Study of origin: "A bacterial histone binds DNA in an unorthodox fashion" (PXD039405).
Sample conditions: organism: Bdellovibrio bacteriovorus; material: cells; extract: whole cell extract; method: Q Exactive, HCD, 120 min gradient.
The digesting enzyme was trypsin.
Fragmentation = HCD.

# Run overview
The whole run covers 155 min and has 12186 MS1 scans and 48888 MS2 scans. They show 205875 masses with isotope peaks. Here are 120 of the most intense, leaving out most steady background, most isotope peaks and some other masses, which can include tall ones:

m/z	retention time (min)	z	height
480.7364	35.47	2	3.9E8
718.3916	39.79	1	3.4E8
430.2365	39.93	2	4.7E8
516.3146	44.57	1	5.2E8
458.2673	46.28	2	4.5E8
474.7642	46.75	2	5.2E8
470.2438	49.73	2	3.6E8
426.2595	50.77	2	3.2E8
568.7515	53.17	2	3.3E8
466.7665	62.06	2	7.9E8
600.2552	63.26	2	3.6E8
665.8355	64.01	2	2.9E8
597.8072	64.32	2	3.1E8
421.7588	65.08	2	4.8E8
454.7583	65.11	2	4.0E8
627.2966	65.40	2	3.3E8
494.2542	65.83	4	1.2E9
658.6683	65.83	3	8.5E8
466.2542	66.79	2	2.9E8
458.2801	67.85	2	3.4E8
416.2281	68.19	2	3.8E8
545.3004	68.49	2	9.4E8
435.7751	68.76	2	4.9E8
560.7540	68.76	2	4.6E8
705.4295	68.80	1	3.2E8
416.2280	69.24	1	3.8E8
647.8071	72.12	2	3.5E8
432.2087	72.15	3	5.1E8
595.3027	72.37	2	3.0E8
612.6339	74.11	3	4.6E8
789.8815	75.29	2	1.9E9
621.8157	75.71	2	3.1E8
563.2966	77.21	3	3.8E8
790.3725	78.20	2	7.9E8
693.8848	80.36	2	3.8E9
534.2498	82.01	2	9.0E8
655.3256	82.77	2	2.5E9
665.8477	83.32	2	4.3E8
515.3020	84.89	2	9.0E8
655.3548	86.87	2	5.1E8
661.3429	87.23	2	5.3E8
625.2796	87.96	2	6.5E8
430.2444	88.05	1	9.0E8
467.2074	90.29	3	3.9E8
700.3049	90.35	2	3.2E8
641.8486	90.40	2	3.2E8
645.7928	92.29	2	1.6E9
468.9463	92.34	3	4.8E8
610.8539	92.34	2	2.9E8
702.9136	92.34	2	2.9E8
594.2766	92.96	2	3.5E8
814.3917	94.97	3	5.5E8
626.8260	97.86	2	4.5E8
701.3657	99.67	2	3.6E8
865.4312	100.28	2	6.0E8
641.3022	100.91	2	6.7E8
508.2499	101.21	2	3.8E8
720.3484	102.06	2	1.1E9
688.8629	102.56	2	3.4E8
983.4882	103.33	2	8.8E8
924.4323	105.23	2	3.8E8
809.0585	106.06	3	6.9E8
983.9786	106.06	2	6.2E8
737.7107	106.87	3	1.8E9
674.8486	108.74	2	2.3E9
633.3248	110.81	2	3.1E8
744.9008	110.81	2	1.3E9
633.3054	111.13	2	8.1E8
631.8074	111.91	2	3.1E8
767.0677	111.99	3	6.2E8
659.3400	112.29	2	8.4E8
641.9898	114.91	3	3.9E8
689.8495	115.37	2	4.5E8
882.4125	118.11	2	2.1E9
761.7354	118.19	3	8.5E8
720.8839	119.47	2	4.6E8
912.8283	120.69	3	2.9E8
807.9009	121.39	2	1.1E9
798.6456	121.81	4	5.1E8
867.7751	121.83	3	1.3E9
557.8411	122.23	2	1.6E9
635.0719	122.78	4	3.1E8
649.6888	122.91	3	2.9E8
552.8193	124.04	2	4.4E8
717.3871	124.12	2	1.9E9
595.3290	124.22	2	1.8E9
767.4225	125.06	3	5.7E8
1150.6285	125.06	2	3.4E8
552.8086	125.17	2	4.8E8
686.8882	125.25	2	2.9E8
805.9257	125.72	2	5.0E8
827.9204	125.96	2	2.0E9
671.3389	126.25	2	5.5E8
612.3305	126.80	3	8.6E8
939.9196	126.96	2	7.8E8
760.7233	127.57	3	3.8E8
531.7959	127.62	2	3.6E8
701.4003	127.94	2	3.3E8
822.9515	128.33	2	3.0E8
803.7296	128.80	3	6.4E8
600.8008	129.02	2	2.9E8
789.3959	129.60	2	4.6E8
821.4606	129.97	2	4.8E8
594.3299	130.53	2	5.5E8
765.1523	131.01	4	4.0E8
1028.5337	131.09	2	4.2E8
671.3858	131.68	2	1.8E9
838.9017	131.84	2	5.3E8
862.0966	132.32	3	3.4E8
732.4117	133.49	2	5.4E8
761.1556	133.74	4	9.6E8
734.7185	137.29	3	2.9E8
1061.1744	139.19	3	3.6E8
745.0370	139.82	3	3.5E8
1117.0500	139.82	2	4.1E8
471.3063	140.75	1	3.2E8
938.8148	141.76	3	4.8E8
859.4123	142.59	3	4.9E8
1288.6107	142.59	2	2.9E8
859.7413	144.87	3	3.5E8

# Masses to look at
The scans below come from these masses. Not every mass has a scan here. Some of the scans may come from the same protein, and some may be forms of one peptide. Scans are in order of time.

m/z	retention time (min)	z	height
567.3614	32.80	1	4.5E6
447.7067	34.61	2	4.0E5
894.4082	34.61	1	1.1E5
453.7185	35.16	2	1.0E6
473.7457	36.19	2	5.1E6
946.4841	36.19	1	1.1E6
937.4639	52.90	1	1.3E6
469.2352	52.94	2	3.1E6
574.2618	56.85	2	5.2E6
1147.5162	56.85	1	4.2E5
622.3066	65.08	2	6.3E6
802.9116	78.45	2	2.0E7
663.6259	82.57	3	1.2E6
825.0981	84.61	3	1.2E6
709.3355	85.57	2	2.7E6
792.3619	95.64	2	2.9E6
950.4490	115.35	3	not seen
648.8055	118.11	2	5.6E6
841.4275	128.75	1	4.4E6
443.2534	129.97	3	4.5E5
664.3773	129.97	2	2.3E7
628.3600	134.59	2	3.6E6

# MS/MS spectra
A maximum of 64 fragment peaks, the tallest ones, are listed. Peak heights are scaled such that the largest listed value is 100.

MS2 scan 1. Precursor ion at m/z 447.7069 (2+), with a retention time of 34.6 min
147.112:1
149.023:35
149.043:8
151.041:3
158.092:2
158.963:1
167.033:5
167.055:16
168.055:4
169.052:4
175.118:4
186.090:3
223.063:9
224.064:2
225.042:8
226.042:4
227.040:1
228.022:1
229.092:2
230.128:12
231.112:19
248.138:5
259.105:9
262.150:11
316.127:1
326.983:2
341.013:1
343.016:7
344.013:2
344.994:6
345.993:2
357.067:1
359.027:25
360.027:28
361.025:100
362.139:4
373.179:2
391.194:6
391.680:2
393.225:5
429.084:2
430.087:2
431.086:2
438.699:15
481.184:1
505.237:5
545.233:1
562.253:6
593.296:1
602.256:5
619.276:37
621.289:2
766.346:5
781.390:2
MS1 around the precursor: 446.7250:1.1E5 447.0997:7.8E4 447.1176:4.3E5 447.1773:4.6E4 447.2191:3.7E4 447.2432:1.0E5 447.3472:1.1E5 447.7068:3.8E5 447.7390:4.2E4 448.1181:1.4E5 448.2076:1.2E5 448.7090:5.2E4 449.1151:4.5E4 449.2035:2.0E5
Shortlist:
- QFGGNESR - 99%
Explained peaks: 175.12 y1; 262.15 y2; 391.19 y3; 505.24 y4; 562.25 y5; 619.28 y6; 766.35 y7; 158.09 y1-NH3; 373.18 y3-H2O; 545.23 y5-NH3; 602.26 y6-NH3; 259.11 b2-NH3; 316.13 b3-NH3; 248.14 a2; 438.70 precursor-H2O 2+; 229.09 int. GGN

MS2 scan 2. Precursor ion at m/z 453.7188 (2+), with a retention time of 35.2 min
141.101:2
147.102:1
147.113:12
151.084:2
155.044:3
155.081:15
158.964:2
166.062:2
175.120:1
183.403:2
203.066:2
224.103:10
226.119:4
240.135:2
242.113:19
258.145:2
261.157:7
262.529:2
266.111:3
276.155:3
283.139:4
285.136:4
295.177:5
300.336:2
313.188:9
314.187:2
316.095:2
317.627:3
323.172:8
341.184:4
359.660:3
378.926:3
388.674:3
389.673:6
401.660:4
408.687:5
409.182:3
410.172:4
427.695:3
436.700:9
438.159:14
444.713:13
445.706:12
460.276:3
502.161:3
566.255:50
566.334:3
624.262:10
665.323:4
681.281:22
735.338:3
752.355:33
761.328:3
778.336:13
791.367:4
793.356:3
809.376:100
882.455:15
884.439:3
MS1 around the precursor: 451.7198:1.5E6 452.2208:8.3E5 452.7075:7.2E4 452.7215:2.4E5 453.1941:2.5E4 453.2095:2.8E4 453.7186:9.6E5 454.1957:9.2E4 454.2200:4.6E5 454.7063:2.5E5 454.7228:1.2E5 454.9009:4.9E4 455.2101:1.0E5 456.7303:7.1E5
Shortlist:
- GPQSEFNK - 35%
- another sequence or form - 65%
Explained peaks: 147.11 y1; 261.16 y2; 752.36 y6; 155.08 b2; 283.14 b3; 735.34 y6-NH3; 266.11 b3-NH3; 444.71 precursor-H2O 2+

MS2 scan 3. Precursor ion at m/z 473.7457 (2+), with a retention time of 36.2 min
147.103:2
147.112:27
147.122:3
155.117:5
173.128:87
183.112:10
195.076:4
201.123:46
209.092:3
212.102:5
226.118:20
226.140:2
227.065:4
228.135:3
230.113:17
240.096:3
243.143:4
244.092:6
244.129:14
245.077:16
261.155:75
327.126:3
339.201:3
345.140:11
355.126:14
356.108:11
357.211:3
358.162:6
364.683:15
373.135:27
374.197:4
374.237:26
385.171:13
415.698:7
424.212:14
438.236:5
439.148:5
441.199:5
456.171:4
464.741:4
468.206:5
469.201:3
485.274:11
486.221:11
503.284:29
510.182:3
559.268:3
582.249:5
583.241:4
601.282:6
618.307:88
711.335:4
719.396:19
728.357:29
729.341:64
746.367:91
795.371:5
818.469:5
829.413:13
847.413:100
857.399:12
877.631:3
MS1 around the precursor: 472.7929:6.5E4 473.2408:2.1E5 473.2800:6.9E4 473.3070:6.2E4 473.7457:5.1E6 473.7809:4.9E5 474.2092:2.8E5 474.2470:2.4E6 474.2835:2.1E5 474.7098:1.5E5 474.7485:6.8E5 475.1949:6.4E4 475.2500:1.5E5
Shortlist:
- VTQDEINK - 99%
Explained peaks: 147.11 y1; 261.16 y2; 374.24 y3; 503.28 y4; 618.31 y5; 746.37 y6; 847.41 y7; 424.21 y7 2+; 201.12 b2; 243.14 y2-H2O; 244.13 y2-NH3; 357.21 y3-NH3; 485.27 y4-H2O; 601.28 y5-NH3; 728.36 y6-H2O; 729.34 y6-NH3; 364.68 y6-H2O 2+; 415.70 y7-NH3 2+; 183.11 b2-H2O; 173.13 a2; 464.74 precursor-H2O 2+; 212.10 int. TQ-H2O; 227.07 int. DE-H2O; 228.14 int. IN; 230.11 int. TQ; 244.09 int. QD; 245.08 int. DE; 327.13 int. TQD-H2O; 345.14 int. TQD; 355.13 int. QDE-H2O; 358.16 int. DEI; 373.14 int. QDE; 486.22 int. QDEI

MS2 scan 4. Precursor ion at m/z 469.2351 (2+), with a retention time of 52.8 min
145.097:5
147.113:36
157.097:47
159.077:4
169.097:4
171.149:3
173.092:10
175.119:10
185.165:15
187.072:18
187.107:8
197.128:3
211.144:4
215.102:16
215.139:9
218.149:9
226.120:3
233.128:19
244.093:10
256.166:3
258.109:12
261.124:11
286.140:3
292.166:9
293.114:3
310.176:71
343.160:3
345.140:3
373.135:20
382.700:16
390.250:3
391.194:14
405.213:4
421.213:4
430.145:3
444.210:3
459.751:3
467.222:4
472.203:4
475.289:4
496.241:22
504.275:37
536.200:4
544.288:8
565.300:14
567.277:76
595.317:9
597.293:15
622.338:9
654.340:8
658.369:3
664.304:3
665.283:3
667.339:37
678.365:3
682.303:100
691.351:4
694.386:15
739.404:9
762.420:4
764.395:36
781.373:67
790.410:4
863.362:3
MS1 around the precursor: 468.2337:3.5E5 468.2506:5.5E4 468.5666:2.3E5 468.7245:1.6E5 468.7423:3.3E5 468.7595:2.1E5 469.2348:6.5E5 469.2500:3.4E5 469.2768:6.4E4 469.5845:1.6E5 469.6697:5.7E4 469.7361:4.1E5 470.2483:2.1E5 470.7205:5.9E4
Shortlist:
- GVVDAGEYK - 99%
Explained peaks: 147.11 y1; 310.18 y2; 496.24 y4; 567.28 y5; 682.30 y6; 781.37 y7; 391.19 y7 2+; 157.10 b2; 256.17 b3; 292.17 y2-H2O; 421.21 y3-H2O; 665.28 y6-NH3; 159.08 int. DA-CO; 187.07 int. DA; 187.11 int. VD-CO; 215.10 int. VD; 244.09 int. DAG; 258.11 int. AGE; 286.14 int. VDA; 293.11 int. EY; 343.16 int. VDAG; 373.14 int. DAGE

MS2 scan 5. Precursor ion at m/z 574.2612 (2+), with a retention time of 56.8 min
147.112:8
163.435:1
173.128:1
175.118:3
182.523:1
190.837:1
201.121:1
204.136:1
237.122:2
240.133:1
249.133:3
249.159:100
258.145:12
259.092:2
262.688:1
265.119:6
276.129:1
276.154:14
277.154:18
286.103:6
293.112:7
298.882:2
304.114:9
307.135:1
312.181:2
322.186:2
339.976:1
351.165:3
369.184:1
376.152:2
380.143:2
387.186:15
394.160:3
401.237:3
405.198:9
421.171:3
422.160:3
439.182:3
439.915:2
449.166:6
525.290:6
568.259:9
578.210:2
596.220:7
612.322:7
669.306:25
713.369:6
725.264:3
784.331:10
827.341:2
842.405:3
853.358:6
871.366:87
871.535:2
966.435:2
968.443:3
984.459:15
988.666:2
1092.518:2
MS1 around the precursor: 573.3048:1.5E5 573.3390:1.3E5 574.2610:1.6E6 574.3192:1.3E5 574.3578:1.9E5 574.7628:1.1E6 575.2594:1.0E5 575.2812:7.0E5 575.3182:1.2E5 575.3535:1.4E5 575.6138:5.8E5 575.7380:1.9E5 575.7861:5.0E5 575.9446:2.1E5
Shortlist:
- YLSDTYEEK - 99%
Explained peaks: 147.11 y1; 276.15 y2; 405.20 y3; 568.26 y4; 669.31 y5; 784.33 y6; 871.37 y7; 984.46 y8; 277.15 b2; 258.15 y2-H2O; 387.19 y3-H2O; 853.36 y7-H2O; 966.44 y8-H2O; 249.16 a2; 173.13 int. LS-CO; 201.12 int. LS; 237.12 int. TY-CO; 259.09 int. EE; 265.12 int. TY; 286.10 int. SDT-H2O; 293.11 int. YE; 304.11 int. SDT; 376.15 int. TYE-H2O; 380.14 int. DTY; 394.16 int. TYE

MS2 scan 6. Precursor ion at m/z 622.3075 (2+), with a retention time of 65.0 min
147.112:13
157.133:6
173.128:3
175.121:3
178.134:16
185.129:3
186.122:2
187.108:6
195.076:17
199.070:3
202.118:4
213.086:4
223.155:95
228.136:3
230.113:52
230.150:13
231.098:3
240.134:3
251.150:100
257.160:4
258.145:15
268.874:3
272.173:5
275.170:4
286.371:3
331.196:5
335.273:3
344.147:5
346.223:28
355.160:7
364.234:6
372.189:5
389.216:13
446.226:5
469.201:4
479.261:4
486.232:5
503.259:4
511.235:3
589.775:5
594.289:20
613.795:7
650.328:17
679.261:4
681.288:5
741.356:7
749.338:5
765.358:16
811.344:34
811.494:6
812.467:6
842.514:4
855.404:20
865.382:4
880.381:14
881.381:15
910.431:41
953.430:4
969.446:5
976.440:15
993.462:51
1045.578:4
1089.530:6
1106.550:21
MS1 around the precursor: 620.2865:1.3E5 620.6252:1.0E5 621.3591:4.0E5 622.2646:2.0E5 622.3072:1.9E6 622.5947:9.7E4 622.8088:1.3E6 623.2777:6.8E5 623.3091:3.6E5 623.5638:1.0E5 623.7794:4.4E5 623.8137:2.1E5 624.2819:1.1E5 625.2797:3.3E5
Shortlist:
- HLLDDFNNQK - 99%
Explained peaks: 147.11 y1; 275.17 y2; 389.22 y3; 503.26 y4; 650.33 y5; 765.36 y6; 880.38 y7; 993.46 y8; 1106.55 y9; 251.15 b2; 364.23 b3; 479.26 b4; 594.29 b5; 741.36 b6; 855.40 b7; 969.45 b8; 257.16 y2-H2O; 258.15 y2-NH3; 372.19 y3-NH3; 486.23 y4-NH3; 976.44 y8-NH3; 1089.53 y9-NH3; 346.22 b3-H2O; 223.16 a2; 613.80 precursor-NH3 2+; 344.15 int. LDD; 881.38 y7 M+1

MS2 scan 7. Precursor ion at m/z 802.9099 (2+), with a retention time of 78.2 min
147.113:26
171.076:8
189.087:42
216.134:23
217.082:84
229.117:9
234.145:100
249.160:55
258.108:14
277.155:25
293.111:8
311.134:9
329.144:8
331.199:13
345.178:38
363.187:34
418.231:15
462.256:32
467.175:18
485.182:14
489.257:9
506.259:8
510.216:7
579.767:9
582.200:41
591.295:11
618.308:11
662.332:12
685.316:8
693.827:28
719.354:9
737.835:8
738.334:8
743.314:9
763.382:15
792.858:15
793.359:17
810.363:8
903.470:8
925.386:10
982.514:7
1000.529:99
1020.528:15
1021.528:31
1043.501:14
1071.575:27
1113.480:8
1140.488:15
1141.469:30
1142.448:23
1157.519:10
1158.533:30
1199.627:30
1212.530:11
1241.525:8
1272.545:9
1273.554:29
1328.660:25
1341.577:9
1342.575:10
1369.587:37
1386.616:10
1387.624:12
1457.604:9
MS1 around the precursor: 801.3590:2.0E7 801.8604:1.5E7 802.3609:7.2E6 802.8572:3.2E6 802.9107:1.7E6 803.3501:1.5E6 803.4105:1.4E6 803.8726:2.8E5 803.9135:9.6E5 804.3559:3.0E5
Shortlist:
- LYEGAAPTAIEASPSK - 99%
Explained peaks: 147.11 y1; 234.15 y2; 331.20 y3; 418.23 y4; 489.26 y5; 618.31 y6; 903.47 y9; 1000.53 y10; 1071.58 y11; 1199.63 y13; 1328.66 y14; 277.16 b2; 216.13 y2-H2O; 982.51 y10-H2O; 249.16 a2; 258.11 int. EGA; 329.14 int. EGAA

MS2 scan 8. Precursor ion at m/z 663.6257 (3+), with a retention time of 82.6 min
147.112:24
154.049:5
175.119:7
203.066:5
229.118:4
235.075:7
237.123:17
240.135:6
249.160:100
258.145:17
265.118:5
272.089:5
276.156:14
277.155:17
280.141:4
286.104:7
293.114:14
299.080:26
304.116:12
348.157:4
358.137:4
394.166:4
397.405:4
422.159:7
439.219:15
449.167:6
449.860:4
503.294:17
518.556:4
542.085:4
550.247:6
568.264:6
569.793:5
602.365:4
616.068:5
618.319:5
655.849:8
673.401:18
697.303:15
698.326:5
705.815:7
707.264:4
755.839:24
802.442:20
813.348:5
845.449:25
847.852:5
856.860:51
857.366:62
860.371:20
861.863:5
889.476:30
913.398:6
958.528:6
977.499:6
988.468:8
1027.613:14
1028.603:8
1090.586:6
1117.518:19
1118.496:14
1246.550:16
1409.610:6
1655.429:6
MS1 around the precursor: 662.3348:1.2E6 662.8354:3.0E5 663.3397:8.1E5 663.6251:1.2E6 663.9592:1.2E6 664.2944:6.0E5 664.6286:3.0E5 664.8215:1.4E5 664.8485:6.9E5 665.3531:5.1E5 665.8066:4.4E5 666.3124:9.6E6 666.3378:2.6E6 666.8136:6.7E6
Relative to scan 5, the neutral mass is about 841.35 Da heavier. Recurring here: that scan's b2, y1 and y2. Moved by the same mass: that scan's y3 to 1246.55 (y9 here), y4 to 1409.61 (y10 here).
Shortlist:
- YLSDTYEEKYEEYEK - 99%
Explained peaks: 147.11 y1; 276.16 y2; 439.22 y3; 568.26 y4; 697.30 y5; 860.37 y6; 988.47 y7; 1117.52 y8; 1246.55 y9; 1409.61 y10; 755.84 y11 2+; 813.35 y12 2+; 856.86 y13 2+; 913.40 y14 2+; 277.16 b2; 857.37 b13 2+; 258.15 y2-H2O; 550.25 y4-H2O; 847.85 y13-H2O 2+; 249.16 a2; 203.07 int. SD; 237.12 int. TY-CO; 265.12 int. TY; 286.10 int. SDT-H2O; 293.11 int. YE; 304.12 int. SDT; 422.16 int. YEE

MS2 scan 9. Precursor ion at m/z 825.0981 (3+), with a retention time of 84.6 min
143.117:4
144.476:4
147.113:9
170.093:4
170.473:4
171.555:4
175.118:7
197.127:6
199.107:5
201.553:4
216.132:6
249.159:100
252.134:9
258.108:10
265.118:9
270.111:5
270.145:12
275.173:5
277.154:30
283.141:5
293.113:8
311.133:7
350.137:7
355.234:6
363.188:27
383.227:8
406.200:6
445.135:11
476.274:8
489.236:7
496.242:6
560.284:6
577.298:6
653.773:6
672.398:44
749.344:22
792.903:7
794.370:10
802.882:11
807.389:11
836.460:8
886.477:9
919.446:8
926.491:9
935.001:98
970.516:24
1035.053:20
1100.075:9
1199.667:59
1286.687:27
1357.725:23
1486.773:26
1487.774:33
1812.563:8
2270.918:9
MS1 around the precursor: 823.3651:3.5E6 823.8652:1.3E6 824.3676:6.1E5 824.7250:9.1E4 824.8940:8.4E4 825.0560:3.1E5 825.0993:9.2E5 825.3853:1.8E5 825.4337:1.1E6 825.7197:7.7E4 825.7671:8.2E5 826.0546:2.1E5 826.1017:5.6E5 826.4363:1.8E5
Relative to scan 7, this peptide measures about 868.47 Da heavier. Recurring here: that scan's b2 and y1. Shifted by that mass: that scan's y3 to 1199.67 (y11 here), y4 to 1286.69 (y12 here), y5 to 1357.73 (y13 here), y6 to 1486.77 (y14 here).
Shortlist:
- LYEGAAPTAIEASPSK[+57.0215]SAPVISEK - 70%
- another sequence or form - 30%
Explained peaks: 147.11 y1; 363.19 y3; 476.27 y4; 672.40 y6; 1199.67 y11; 1286.69 y12; 1357.73 y13; 1486.77 y14; 886.48 y17 2+; 935.00 y18 2+; 970.52 y19 2+; 277.15 b2; 406.20 b3; 926.49 y18-NH3 2+; 249.16 a2; 197.13 int. PV; 199.11 int. PT; 252.13 int. APT-H2O; 258.11 int. EGA; 265.12 int. YE-CO; 270.15 int. APT; 293.11 int. YE; 350.14 int. YEG; 383.23 int. PTAI; 1487.77 y14 M+1

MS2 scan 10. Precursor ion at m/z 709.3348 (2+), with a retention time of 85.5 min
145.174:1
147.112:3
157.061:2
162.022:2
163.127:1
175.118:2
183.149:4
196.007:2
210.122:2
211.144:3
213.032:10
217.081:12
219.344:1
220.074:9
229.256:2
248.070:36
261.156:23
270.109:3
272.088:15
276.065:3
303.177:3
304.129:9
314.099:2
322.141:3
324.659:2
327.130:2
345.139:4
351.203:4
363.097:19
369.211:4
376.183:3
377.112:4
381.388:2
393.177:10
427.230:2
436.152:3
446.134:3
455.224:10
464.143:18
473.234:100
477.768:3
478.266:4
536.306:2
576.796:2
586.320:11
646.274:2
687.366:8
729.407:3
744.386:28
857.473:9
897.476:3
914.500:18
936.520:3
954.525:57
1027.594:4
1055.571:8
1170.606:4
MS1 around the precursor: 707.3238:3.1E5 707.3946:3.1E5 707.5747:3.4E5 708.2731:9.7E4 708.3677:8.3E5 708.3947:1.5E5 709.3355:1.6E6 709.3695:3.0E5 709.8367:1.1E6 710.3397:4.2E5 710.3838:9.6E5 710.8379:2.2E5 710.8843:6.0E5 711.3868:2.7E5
Shortlist:
- SC[+57.0215]DTPLGTIPDGGK - 99%
Explained peaks: 147.11 y1; 261.16 y3; 376.18 y4; 473.23 y5; 586.32 y6; 687.37 y7; 744.39 y8; 857.47 y9; 954.53 y10; 477.77 y10 2+; 1055.57 y11; 1170.61 y12; 248.07 b2; 363.10 b3; 464.14 b4; 455.22 y5-H2O; 936.52 y10-H2O; 576.80 y12-H2O 2+; 446.13 b4-H2O; 220.07 a2; 436.15 a4; 183.15 int. PL-CO; 211.14 int. PL; 217.08 int. DT; 270.11 int. PDG; 276.07 int. C[+57.0215]D; 327.13 int. PDGG; 369.21 int. TPLG; 377.11 int. C[+57.0215]DT

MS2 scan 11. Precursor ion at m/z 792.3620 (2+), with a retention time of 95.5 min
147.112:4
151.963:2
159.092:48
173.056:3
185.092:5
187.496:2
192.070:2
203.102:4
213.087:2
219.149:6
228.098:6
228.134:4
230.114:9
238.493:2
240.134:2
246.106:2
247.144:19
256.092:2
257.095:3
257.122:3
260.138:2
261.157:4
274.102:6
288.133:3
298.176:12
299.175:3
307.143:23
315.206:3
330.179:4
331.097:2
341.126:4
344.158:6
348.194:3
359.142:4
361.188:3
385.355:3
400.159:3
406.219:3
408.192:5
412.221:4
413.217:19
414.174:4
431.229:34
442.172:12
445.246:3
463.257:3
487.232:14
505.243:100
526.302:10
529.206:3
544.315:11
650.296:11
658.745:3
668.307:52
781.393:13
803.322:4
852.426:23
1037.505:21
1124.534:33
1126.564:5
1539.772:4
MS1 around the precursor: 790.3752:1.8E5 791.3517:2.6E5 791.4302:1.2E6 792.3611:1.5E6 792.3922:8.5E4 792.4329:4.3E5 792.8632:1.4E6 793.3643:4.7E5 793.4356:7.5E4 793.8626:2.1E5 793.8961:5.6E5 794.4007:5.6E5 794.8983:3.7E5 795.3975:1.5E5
Shortlist:
- DGTWSGQAIYPTC[+57.0215]K - 99%
Explained peaks: 147.11 y1; 307.14 y2; 408.19 y3; 505.24 y4; 668.31 y5; 781.39 y6; 852.43 y7; 1037.51 y9; 1124.53 y10; 173.06 b2; 274.10 b3; 803.32 b8; 487.23 y4-H2O; 650.30 y5-H2O; 256.09 b3-H2O; 442.17 b4-H2O; 529.21 b5-H2O; 246.11 a3; 257.12 int. GQA; 260.14 int. TW-CO; 288.13 int. TW; 344.16 int. SGQA; 445.25 int. AIYP; 159.09 immonium W

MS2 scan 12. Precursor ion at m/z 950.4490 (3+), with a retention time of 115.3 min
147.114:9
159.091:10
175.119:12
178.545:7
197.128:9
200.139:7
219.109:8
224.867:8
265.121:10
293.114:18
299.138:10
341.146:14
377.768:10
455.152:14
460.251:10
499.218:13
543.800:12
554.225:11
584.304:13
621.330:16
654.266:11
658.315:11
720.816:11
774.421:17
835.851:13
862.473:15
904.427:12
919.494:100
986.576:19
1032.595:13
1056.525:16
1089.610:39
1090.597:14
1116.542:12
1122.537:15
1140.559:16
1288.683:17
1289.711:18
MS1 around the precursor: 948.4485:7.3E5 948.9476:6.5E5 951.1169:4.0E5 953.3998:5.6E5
Shortlist: not identified

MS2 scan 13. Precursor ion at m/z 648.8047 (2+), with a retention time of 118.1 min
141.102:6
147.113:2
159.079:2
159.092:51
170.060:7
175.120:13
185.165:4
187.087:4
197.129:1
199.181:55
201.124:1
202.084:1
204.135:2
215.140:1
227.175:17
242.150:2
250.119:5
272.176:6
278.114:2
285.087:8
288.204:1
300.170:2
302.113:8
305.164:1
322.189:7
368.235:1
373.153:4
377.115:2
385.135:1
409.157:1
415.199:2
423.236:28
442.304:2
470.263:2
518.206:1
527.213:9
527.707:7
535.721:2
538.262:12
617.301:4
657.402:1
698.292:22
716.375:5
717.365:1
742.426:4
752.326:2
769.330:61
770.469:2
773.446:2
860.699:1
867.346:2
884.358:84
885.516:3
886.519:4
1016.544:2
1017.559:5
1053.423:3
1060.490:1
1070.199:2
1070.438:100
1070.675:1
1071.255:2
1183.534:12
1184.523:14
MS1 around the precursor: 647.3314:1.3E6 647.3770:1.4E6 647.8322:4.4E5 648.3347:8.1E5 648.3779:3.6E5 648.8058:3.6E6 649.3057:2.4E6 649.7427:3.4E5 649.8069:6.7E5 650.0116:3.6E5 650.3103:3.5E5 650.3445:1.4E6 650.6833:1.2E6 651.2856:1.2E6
Shortlist:
- ILWDAC[+57.0215]DTFR - 99%
Explained peaks: 175.12 y1; 322.19 y2; 423.24 y3; 538.26 y4; 698.29 y5; 769.33 y6; 884.36 y7; 1070.44 y8; 535.72 y8 2+; 1183.53 y9; 227.18 b2; 305.16 y2-NH3; 527.21 y8-NH3 2+; 199.18 a2; 272.18 int. LW-CO; 300.17 int. LW; 302.11 int. WD; 373.15 int. WDA; 377.12 int. C[+57.0215]DT; 415.20 int. LWD; 159.09 immonium W

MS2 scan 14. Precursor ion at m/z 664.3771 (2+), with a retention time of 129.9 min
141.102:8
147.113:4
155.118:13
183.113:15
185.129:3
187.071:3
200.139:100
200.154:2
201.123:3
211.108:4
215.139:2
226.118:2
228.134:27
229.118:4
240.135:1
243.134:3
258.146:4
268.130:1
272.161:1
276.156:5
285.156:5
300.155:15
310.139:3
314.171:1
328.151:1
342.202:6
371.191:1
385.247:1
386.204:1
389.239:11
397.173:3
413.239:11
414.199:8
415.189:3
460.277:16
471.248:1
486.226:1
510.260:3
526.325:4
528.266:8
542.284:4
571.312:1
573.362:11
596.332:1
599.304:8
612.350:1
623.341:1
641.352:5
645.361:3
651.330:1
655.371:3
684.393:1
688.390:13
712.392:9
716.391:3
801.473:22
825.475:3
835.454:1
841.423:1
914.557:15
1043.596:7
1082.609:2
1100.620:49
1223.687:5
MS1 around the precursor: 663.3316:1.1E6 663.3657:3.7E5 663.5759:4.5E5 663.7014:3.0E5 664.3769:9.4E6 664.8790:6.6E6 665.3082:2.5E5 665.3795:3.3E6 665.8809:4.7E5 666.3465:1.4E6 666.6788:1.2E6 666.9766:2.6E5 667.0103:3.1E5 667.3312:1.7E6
Shortlist:
- NIGEIIDIALEK - 99%
Explained peaks: 147.11 y1; 276.16 y2; 389.24 y3; 460.28 y4; 573.36 y5; 688.39 y6; 801.47 y7; 914.56 y8; 1043.60 y9; 1100.62 y10; 228.13 b2; 285.16 b3; 414.20 b4; 258.15 y2-H2O; 1082.61 y10-H2O; 211.11 b2-NH3; 268.13 b3-NH3; 397.17 b4-NH3; 510.26 b5-NH3; 623.34 b6-NH3; 200.14 a2; 386.20 a4; 655.37 precursor-H2O 2+; 185.13 int. IA; 187.07 int. GE; 201.12 int. ID-CO; 215.14 int. EI-CO; 229.12 int. ID; 243.13 int. EI; 300.16 int. IGE; 314.17 int. ALE; 342.20 int. IID; 413.24 int. IGEI; 471.25 int. EIID

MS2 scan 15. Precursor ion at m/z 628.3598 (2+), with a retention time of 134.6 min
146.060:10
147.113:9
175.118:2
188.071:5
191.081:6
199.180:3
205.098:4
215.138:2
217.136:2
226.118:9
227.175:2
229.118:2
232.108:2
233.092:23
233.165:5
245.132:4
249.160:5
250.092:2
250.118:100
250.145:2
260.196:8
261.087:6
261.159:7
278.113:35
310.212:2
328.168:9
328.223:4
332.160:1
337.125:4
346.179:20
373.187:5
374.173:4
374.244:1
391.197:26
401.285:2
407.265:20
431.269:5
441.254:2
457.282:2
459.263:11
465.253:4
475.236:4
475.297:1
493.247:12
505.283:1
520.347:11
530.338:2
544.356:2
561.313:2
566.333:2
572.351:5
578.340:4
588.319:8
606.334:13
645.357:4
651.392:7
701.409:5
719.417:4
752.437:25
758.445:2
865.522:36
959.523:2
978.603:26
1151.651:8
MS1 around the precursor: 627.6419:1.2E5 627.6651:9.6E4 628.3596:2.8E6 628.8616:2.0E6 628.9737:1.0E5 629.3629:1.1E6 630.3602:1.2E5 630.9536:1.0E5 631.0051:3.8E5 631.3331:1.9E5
Shortlist:
- NYILTMLFIK - 99%
Explained peaks: 147.11 y1; 260.20 y2; 407.27 y3; 520.35 y4; 651.39 y5; 752.44 y6; 865.52 y7; 978.60 y8; 278.11 b2; 391.20 b3; 261.09 b2-NH3; 373.19 b3-H2O; 374.17 b3-NH3; 250.12 a2; 199.18 int. IL-CO; 215.14 int. LT; 217.14 int. ML-CO; 227.18 int. IL; 233.17 int. LF-CO; 245.13 int. ML; 261.16 int. LF; 310.21 int. ILT-H2O; 328.17 int. LTM-H2O; 328.22 int. ILT; 346.18 int. LTM; 374.24 int. LFI; 459.26 int. ILTM; 493.25 int. TMLF; 505.28 int. MLFI

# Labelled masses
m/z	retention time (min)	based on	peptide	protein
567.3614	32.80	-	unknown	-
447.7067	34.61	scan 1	QFGGNESR	hsdM
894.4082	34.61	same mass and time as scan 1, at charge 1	QFGGNESR	hsdM
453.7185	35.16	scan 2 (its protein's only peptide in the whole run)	GPQSEFNK (only a guess)	Pentapeptide repeat-containing protein (A0A150WS78), if the peptide is right (rests on one peptide)
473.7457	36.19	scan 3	VTQDEINK	hsdM
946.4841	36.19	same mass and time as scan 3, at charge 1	VTQDEINK	hsdM
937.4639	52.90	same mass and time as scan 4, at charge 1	GVVDAGEYK	hsdM
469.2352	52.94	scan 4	GVVDAGEYK	hsdM
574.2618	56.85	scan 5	YLSDTYEEK	hsdM
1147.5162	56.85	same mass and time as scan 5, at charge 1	YLSDTYEEK	hsdM
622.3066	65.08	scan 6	HLLDDFNNQK	hsdM
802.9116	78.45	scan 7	LYEGAAPTAIEASPSK	Lipoprotein (Q6MLU2)
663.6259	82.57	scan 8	YLSDTYEEKYEEYEK	hsdM
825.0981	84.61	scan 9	LYEGAAPTAIEASPSK[+57.0215]SAPVISEK (uncertain)	Lipoprotein (Q6MLU2), if the peptide is right
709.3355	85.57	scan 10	SC[+57.0215]DTPLGTIPDGGK	Lipoprotein (Q6MLU2)
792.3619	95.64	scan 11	DGTWSGQAIYPTC[+57.0215]K	Lipoprotein (Q6MLU2)
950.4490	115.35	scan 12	unknown	-
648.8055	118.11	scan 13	ILWDAC[+57.0215]DTFR	hsdM
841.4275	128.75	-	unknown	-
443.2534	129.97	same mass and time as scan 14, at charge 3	NIGEIIDIALEK	hsdM
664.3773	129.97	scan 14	NIGEIIDIALEK	hsdM
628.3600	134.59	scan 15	NYILTMLFIK	hsdM

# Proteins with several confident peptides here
- Scans 1, 3, 4, 5, 6, 8, 13, 14 and 15: 9 peptides of site-specific DNA-methyltransferase (adenine-specific) (hsdM, Q6MH61). These scans cover residues 4-63, 92-103 and 139-148 of its 585 residues.
- Scans 7, 10 and 11: 3 peptides of Lipoprotein (Bd1913, Q6MLU2). These scans cover residues 43-58, 68-81 and 105-118 of its 123 residues. Scan 9 may belong here too.